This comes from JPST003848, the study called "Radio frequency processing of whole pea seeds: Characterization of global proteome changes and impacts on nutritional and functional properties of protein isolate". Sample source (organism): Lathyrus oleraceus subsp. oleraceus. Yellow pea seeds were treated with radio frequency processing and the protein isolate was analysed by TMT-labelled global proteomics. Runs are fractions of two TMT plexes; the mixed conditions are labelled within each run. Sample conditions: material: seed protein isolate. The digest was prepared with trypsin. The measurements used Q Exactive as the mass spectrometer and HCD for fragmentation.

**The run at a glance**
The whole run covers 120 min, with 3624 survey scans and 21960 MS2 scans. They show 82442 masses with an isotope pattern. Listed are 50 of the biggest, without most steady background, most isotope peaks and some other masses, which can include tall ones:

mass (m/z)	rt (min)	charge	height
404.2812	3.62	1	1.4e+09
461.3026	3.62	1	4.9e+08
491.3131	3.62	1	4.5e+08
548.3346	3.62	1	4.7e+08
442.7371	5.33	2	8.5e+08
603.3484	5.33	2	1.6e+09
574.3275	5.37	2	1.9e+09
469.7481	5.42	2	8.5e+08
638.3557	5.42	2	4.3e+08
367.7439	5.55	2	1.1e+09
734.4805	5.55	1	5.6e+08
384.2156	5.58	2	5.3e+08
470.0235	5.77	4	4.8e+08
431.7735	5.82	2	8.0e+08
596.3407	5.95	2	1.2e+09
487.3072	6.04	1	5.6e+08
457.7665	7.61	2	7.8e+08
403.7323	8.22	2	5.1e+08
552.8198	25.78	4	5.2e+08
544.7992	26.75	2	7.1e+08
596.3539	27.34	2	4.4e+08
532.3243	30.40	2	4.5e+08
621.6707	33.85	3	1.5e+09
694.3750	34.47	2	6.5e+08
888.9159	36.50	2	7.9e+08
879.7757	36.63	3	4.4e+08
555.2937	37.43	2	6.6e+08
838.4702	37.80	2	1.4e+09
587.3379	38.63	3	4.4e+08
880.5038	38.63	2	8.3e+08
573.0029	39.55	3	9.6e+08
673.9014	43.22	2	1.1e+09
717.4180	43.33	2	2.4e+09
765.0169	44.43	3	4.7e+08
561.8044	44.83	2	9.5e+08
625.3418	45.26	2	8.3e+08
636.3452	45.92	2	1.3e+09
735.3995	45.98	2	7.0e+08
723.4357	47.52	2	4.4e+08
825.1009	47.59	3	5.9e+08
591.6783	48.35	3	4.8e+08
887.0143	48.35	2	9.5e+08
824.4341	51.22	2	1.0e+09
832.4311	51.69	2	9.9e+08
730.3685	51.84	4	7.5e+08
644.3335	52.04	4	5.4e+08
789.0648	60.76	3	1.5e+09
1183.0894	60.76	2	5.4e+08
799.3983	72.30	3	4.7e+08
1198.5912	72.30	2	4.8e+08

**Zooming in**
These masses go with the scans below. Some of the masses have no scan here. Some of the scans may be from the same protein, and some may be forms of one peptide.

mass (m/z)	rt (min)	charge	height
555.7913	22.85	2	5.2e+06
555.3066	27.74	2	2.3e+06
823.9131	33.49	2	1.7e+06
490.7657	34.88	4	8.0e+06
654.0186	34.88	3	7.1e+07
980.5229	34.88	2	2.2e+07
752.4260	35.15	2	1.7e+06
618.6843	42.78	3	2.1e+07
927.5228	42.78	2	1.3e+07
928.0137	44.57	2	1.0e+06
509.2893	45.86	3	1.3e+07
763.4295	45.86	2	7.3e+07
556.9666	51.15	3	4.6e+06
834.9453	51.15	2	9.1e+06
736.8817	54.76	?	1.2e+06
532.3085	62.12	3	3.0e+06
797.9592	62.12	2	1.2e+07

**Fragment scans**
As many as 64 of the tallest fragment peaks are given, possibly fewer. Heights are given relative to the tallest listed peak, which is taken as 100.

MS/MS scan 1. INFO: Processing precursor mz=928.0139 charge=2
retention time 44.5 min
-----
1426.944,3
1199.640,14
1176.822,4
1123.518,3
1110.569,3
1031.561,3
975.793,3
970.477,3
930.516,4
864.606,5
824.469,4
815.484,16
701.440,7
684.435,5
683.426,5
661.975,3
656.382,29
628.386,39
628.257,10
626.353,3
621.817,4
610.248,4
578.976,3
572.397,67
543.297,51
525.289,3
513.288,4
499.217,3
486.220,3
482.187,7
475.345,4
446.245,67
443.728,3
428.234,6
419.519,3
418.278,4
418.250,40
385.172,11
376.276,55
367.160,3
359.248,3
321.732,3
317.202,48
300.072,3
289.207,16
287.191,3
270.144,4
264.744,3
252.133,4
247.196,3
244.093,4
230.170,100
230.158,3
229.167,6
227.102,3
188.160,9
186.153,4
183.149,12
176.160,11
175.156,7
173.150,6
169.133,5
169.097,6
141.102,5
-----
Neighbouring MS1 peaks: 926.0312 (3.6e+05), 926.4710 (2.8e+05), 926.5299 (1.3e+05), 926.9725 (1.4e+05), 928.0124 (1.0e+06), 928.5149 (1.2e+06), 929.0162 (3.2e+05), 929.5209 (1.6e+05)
Call: [+229.1629]-SEPIPATN[+0.9840]NEPVK[+229.1629]
Probability correct: 0.98
Fragment matches: {"int. PA-CO": 141.102, "int. PA": 169.097, "int. EP": 227.102, "intact tag": 230.170, "int. NE": 244.093, "int. PAT-H2O": 252.133, "int. PAT": 270.144, "a1": 289.207, "b1": 317.202, "y1-NH3": 359.248, "y1": 376.276, "int. PATN[+0.9840]": 385.172, "a2": 418.250, "b2-H2O": 428.234, "b2": 446.245, "y2": 475.345, "int. PATN[+0.9840]N": 499.217, "b3-H2O": 525.289, "b3": 543.297, "y3": 572.397, "int. PATN[+0.9840]NE": 628.257, "a4": 628.386, "b4": 656.382, "y4-H2O": 683.426, "y4": 701.440, "y5": 815.484, "b6": 824.469, "y6": 930.516, "y7": 1031.561, "y9": 1199.640}

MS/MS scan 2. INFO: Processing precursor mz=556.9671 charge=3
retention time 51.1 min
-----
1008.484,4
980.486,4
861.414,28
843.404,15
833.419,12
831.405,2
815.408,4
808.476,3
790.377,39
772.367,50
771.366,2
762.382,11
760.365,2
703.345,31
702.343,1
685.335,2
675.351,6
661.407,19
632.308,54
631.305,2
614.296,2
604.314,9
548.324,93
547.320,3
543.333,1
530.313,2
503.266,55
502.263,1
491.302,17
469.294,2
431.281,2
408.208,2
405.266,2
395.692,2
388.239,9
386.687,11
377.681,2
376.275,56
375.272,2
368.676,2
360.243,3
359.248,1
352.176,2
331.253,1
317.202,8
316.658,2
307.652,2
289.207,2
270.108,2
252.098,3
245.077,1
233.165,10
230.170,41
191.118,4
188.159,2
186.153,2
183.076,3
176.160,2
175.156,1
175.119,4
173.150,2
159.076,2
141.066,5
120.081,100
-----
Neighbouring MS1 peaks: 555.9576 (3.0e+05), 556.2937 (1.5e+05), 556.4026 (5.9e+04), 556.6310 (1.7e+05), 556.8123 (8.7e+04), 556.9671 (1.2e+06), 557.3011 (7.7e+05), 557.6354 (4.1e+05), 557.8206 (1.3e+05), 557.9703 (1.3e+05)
Call: [+229.1629]-SADEASAFIGDK[+229.1629]
Probability correct: 0.99
Fragment matches: {"imm. F": 120.081, "int. AS-H2O": 141.066, "int. AS": 159.076, "intact tag": 230.170, "int. DE": 245.077, "a1": 289.207, "b1": 317.202, "y1-NH3": 359.248, "a2": 360.243, "y1": 376.275, "b2": 388.239, "y2": 491.302, "b3": 503.266, "y3-H2O": 530.313, "y3": 548.324, "a4": 604.314, "b4-H2O": 614.296, "b4": 632.308, "y4": 661.407, "a5": 675.351, "b5-H2O": 685.335, "b5": 703.345, "a6": 762.382, "b6-H2O": 772.367, "b6": 790.377, "y5": 808.476, "a7": 833.419, "b7-H2O": 843.404, "b7": 861.414, "a8": 980.486, "b8": 1008.484}

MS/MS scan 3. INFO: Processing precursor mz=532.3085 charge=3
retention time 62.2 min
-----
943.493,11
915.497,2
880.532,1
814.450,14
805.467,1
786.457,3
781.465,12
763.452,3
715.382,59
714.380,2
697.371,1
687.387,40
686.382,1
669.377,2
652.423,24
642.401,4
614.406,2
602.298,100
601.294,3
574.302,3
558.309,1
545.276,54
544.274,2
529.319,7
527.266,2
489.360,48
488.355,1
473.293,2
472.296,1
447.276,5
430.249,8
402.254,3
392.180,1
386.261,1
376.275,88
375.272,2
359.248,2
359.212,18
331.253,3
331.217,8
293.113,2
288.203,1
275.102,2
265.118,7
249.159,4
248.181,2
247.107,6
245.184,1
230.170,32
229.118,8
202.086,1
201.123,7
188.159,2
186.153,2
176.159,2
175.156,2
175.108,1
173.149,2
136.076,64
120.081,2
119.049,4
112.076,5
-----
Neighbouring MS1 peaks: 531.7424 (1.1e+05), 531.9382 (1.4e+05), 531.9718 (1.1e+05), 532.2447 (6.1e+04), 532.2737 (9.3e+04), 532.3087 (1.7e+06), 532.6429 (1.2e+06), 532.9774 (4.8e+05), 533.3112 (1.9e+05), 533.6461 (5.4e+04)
Call: [+229.1629]-EADGIVEYLK[+229.1629]
Probability correct: 0.99
Fragment matches: {"imm. Y": 136.076, "int. VE-CO": 201.123, "int. VE": 229.118, "intact tag": 230.170, "y2 2+": 245.184, "int. EY-CO": 265.118, "int. EY-H2O": 275.102, "int. EY": 293.113, "a1": 331.217, "b1": 359.212, "y1-NH3": 359.248, "y1": 376.275, "int. VEY": 392.180, "a2": 402.254, "b2": 430.249, "y2": 489.360, "b3-H2O": 527.266, "b3": 545.276, "a4": 574.302, "b4": 602.298, "y3": 652.423, "a5": 687.387, "b5-H2O": 697.371, "b5": 715.382, "y4-H2O": 763.452, "y4": 781.465, "a6": 786.457, "b6": 814.450, "y5": 880.532, "a7": 915.497, "b7": 943.493}

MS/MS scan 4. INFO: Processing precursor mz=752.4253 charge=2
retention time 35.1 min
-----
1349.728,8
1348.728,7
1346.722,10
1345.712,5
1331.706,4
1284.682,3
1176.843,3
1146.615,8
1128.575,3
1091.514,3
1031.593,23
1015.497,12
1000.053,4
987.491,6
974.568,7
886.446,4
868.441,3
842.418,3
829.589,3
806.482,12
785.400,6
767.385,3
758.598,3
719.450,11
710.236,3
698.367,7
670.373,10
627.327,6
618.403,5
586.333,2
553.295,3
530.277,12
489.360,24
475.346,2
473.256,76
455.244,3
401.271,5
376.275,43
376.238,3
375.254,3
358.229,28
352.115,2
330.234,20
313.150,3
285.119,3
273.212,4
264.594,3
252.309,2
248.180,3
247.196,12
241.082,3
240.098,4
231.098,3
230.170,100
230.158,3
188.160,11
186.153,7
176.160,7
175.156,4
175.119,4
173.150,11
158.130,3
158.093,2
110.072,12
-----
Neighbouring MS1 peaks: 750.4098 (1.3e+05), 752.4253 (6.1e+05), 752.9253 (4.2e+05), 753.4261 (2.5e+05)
Call: [+229.1629]-QN[+0.9840]GPASTEIK[+229.1629]
Probability correct: 0.99
Fragment matches: {"intact tag": 230.170, "int. TE": 231.098, "int. GPAS": 313.150, "a1": 330.234, "b1": 358.229, "y1": 376.275, "b2-H2O": 455.244, "b2": 473.256, "y2": 489.360, "b3": 530.277, "y3": 618.403, "b4": 627.327, "a5": 670.373, "b5": 698.367, "y4": 719.450, "b6-H2O": 767.385, "b6": 785.400, "y5": 806.482, "b7-H2O": 868.441, "b7": 886.446, "y7": 974.568, "a8": 987.491, "b8": 1015.497, "y8": 1031.593, "b9": 1128.575, "y9": 1146.615}

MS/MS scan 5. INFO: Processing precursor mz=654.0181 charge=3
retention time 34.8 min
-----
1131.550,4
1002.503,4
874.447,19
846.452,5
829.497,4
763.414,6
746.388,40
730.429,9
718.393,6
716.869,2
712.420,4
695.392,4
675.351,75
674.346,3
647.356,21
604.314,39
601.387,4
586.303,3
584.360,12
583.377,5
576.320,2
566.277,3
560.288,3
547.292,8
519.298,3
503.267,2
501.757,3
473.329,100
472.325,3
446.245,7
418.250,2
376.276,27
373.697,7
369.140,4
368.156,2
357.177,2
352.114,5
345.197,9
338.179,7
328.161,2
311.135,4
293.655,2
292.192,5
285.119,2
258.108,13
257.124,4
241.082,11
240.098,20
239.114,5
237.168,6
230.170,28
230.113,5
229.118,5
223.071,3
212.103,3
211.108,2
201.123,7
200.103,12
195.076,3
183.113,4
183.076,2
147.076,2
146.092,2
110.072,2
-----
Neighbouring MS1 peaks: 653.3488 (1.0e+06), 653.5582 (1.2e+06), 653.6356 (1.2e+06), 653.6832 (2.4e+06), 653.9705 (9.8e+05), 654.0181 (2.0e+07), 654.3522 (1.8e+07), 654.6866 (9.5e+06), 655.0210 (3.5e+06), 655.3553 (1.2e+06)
Call: [+229.1629]-DTTGAAQQEVEQPK[+229.1629]
Probability correct: 0.99
Fragment matches: {"int. AQ": 200.103, "int. EV-CO": 201.123, "int. EV-H2O": 211.108, "int. TGA-H2O": 212.103, "int. EV": 229.118, "int. TGA": 230.113, "intact tag": 230.170, "y2 2+": 237.168, "int. QE-H2O": 240.098, "int. QQ": 257.124, "int. QE": 258.108, "int. AQQ": 328.161, "b1": 345.197, "int. QEV": 357.177, "y1": 376.276, "a2": 418.250, "b2": 446.245, "y2": 473.329, "a3": 519.298, "b3": 547.292, "a4": 576.320, "y3-H2O": 583.377, "y3-NH3": 584.360, "b4-H2O": 586.303, "y3": 601.387, "b4": 604.314, "a5": 647.356, "b5": 675.351, "y4-H2O": 712.420, "a6": 718.393, "y4": 730.429, "b6": 746.388, "y5": 829.497, "a7": 846.452, "b7": 874.447, "b8": 1002.503, "b9": 1131.550}

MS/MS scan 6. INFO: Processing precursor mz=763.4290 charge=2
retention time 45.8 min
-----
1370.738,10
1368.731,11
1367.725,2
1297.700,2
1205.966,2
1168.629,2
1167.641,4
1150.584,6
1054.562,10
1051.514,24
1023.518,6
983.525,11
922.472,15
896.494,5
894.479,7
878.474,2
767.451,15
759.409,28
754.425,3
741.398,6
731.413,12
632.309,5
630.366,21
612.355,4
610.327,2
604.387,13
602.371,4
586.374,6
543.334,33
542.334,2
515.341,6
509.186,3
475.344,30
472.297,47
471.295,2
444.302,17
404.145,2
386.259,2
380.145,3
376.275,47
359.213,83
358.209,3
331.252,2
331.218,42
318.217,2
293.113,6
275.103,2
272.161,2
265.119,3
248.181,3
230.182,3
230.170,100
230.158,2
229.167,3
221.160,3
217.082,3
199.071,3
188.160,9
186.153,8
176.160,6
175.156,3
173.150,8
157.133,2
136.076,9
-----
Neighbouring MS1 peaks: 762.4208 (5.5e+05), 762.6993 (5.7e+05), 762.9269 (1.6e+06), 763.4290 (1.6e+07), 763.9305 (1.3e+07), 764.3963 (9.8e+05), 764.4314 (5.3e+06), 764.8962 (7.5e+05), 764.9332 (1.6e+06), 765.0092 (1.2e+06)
Call: [+229.1629]-ELASEYEVK[+229.1629]
Probability correct: 0.99
Fragment matches: {"imm. Y": 136.076, "int. SE-H2O": 199.071, "int. SE": 217.082, "intact tag": 230.170, "int. EY-CO": 265.119, "int. LAS": 272.161, "int. EY-H2O": 275.103, "int. EY": 293.113, "a1": 331.218, "b1": 359.213, "y1": 376.275, "int. SEY": 380.145, "a2": 444.302, "b2": 472.297, "y2": 475.344, "int. SEYE": 509.186, "a3": 515.341, "b3": 543.334, "y3-H2O": 586.374, "a4": 602.371, "y3": 604.387, "b4-H2O": 612.355, "b4": 630.366, "a5": 731.413, "b5-H2O": 741.398, "p-H2O 2+": 754.425, "b5": 759.409, "y4": 767.451, "y5-H2O": 878.474, "a6": 894.479, "y5": 896.494, "b6": 922.472, "y6": 983.525, "a7": 1023.518, "b7": 1051.514, "y7": 1054.562, "b8": 1150.584, "y8": 1167.641}

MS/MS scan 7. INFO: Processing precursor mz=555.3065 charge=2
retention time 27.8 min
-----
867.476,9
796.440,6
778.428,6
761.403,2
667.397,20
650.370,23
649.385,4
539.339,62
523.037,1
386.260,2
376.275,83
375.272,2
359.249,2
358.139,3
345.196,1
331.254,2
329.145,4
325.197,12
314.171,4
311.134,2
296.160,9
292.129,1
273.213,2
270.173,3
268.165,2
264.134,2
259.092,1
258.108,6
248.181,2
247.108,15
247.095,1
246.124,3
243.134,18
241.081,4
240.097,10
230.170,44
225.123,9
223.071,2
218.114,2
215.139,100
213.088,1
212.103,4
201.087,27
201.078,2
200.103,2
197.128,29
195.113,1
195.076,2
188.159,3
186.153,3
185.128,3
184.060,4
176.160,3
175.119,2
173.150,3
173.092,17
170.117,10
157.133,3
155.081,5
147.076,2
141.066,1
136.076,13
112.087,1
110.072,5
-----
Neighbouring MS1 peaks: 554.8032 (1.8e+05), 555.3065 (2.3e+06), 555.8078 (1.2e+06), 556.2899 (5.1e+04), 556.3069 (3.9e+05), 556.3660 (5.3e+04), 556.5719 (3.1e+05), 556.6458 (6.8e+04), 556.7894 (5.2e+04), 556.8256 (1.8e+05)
Call: EIAEQYK[+229.1629]
Probability correct: 0.99
Fragment matches: {"imm. Y": 136.076, "int. IA-CO": 157.133, "int. AE-CO": 173.092, "int. IA": 185.128, "int. AE": 201.087, "a2": 215.139, "b2-H2O": 225.123, "intact tag": 230.170, "int. EQ-H2O": 240.097, "b2": 243.134, "int. EQ": 258.108, "int. QY-CO": 264.134, "int. QY": 292.129, "b3-H2O": 296.160, "int. AEQ-H2O": 311.134, "b3": 314.171, "int. AEQ": 329.145, "y1-NH3": 359.249, "y1": 376.275, "y2": 539.339, "y3-H2O": 649.385, "y3-NH3": 650.370, "y3": 667.397, "y4-H2O": 778.428, "y4": 796.440, "y5": 867.476}

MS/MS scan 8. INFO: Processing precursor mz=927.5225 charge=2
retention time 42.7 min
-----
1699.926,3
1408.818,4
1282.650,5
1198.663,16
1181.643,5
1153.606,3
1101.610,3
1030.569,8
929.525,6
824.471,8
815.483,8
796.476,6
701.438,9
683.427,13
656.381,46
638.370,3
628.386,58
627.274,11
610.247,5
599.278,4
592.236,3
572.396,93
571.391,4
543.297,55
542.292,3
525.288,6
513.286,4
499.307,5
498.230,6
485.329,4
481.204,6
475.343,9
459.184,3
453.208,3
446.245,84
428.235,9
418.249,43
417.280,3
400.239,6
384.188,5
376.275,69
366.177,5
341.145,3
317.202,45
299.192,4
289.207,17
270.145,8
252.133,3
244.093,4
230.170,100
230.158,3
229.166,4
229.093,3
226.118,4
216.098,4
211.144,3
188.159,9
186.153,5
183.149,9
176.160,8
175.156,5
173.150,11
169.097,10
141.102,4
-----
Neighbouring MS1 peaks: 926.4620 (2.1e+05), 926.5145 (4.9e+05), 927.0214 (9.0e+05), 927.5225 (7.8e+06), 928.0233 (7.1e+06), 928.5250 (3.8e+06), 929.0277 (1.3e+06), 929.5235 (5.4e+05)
Against scan 1, this peptide measures about 0.98 Da lighter. The peaks in common include that scan's b3, b4, b6, y1, y2, y3, y4 and y5. Shifted by that mass: scan 1's y6 to 929.525, y7 to 1030.569, y9 to 1198.663.
Call: [+229.1629]-SEPIPATNNEPVK[+229.1629]
Probability correct: 0.99
Fragment matches: {"int. PA-CO": 141.102, "int. PA": 169.097, "int. PI-CO": 183.149, "int. PI": 211.144, "int. TN": 216.098, "int. NN": 229.093, "intact tag": 230.170, "int. NE": 244.093, "int. PAT-H2O": 252.133, "int. PAT": 270.145, "a1": 289.207, "b1": 317.202, "int. NEP": 341.145, "y1": 376.275, "int. PATN": 384.188, "a2": 418.249, "b2-H2O": 428.235, "b2": 446.245, "int. TNNE": 459.184, "y2": 475.343, "int. PATNN": 498.230, "b3-H2O": 525.288, "b3": 543.297, "y3": 572.396, "int. PATNNE": 627.274, "a4": 628.386, "b4-H2O": 638.370, "b4": 656.381, "y4-H2O": 683.427, "y4": 701.438, "a6": 796.476, "y5": 815.483, "b6": 824.471, "y6": 929.525, "y7": 1030.569, "y8": 1101.610, "b9": 1153.606, "y9-NH3": 1181.643, "y9": 1198.663, "b10": 1282.650}

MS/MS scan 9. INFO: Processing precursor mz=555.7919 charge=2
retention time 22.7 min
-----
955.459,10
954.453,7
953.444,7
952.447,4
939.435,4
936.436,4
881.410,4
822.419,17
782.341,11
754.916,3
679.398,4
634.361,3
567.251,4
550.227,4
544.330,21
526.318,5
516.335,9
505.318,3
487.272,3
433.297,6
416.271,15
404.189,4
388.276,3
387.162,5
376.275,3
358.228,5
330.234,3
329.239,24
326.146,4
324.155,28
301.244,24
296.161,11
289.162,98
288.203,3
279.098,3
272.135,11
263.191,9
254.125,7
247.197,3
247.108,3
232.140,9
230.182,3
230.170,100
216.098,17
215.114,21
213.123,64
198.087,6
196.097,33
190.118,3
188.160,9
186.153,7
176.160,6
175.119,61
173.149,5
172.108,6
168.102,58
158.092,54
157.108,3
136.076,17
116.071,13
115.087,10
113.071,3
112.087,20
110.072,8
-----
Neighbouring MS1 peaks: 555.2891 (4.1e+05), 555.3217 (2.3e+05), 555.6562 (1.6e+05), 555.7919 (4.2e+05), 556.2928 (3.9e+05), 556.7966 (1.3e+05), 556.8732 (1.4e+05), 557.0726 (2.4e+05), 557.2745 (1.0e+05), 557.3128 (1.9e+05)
Call: [+229.1629]-VSQYDGGR
Probability correct: 0.99
Fragment matches: {"imm. R-NH3": 112.087, "imm. Y": 136.076, "y1-H2O": 157.108, "y1-NH3": 158.092, "y1": 175.119, "int. SQ-H2O": 198.087, "y2-NH3": 215.114, "int. SQ": 216.098, "intact tag": 230.170, "y2": 232.140, "y3-NH3": 272.135, "int. YD": 279.098, "y3": 289.162, "a1": 301.244, "b1": 329.239, "y4-NH3": 387.162, "a2": 388.276, "y4": 404.189, "b2": 416.271, "a3": 516.335, "b3-H2O": 526.318, "b3": 544.330, "y5-NH3": 550.227, "y5": 567.251, "y7": 782.341, "b5": 822.419}

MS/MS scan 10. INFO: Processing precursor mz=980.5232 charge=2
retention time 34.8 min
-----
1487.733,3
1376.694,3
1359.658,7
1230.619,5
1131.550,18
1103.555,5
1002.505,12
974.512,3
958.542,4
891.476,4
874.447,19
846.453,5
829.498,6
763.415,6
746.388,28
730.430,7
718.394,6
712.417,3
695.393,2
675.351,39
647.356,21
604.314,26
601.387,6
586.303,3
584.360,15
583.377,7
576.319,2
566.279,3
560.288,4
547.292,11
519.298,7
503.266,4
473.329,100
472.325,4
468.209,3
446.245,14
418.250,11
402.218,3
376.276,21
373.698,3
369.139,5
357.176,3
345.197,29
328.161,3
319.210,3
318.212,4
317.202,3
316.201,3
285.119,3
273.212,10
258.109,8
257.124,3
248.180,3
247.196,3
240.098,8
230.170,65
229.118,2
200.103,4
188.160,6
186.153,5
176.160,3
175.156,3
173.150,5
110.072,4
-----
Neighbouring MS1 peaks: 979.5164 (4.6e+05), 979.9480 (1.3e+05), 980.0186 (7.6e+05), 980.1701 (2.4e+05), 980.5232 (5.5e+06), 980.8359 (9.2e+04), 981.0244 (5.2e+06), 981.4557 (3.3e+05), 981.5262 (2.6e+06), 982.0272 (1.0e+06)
Same neutral mass as scan 5, in a different charge state and at about the same time. The peaks in common include that scan's b7, b8, b9, y1, y2, y3, y4 and y5.
Call: [+229.1629]-DTTGAAQQEVEQPK[+229.1629]
Probability correct: 0.99
Fragment matches: {"int. AQ": 200.103, "int. EV": 229.118, "intact tag": 230.170, "int. QE-H2O": 240.098, "int. QQ": 257.124, "int. QE": 258.109, "a1": 317.202, "int. AQQ": 328.161, "b1": 345.197, "int. QEV": 357.176, "y1": 376.276, "a2": 418.250, "b2": 446.245, "y2": 473.329, "a3": 519.298, "b3": 547.292, "a4": 576.319, "y3-H2O": 583.377, "y3-NH3": 584.360, "b4-H2O": 586.303, "y3": 601.387, "b4": 604.314, "a5": 647.356, "b5": 675.351, "y4-H2O": 712.417, "a6": 718.394, "y4": 730.430, "b6": 746.388, "y5": 829.498, "a7": 846.453, "b7": 874.447, "y6": 958.542, "a8": 974.512, "b8": 1002.505, "a9": 1103.555, "b9": 1131.550, "b10": 1230.619, "b11": 1359.658}

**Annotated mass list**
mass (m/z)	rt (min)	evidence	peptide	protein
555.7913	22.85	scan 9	[+229.1629]-VSQYDGGR	Protein disulfide-isomerase (A0A9D4WP68)
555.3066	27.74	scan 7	EIAEQYK[+229.1629]	Protein disulfide-isomerase (A0A9D4WP68)
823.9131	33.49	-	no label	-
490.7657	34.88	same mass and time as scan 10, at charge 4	[+229.1629]-DTTGAAQQEVEQPK[+229.1629]	Protein disulfide-isomerase (A0A9D4WP68)
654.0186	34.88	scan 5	[+229.1629]-DTTGAAQQEVEQPK[+229.1629]	Protein disulfide-isomerase (A0A9D4WP68)
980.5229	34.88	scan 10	[+229.1629]-DTTGAAQQEVEQPK[+229.1629]	Protein disulfide-isomerase (A0A9D4WP68)
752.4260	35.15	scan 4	[+229.1629]-QN[+0.9840]GPASTEIK[+229.1629]	Protein disulfide-isomerase (A0A9D4WP68)
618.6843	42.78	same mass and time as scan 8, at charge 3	[+229.1629]-SEPIPATNNEPVK[+229.1629]	Protein disulfide-isomerase (A0A9D4WP68)
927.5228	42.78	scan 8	[+229.1629]-SEPIPATNNEPVK[+229.1629]	Protein disulfide-isomerase (A0A9D4WP68)
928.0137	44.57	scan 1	[+229.1629]-SEPIPATN[+0.9840]NEPVK[+229.1629]	Protein disulfide-isomerase (A0A9D4WP68)
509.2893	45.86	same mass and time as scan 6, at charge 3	[+229.1629]-ELASEYEVK[+229.1629]	Protein disulfide-isomerase (A0A9D4WP68)
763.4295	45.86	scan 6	[+229.1629]-ELASEYEVK[+229.1629]	Protein disulfide-isomerase (A0A9D4WP68)
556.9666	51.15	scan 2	[+229.1629]-SADEASAFIGDK[+229.1629]	Protein disulfide-isomerase (A0A9D4WP68)
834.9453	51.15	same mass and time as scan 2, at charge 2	[+229.1629]-SADEASAFIGDK[+229.1629]	Protein disulfide-isomerase (A0A9D4WP68)
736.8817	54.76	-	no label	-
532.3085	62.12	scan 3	[+229.1629]-EADGIVEYLK[+229.1629]	Protein disulfide-isomerase (A0A9D4WP68)
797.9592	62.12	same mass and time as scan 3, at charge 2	[+229.1629]-EADGIVEYLK[+229.1629]	Protein disulfide-isomerase (A0A9D4WP68)

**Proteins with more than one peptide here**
- Scans 1, 2, 3, 4, 5, 6, 7, 8, 9 and 10: 8 peptides of Protein disulfide-isomerase (KIW84_052612, A0A9D4WP68). These scans cover residues 98-106, 129-138, 140-161, 291-297, 366-378, 462-469 and 483-496 of its 510 residues.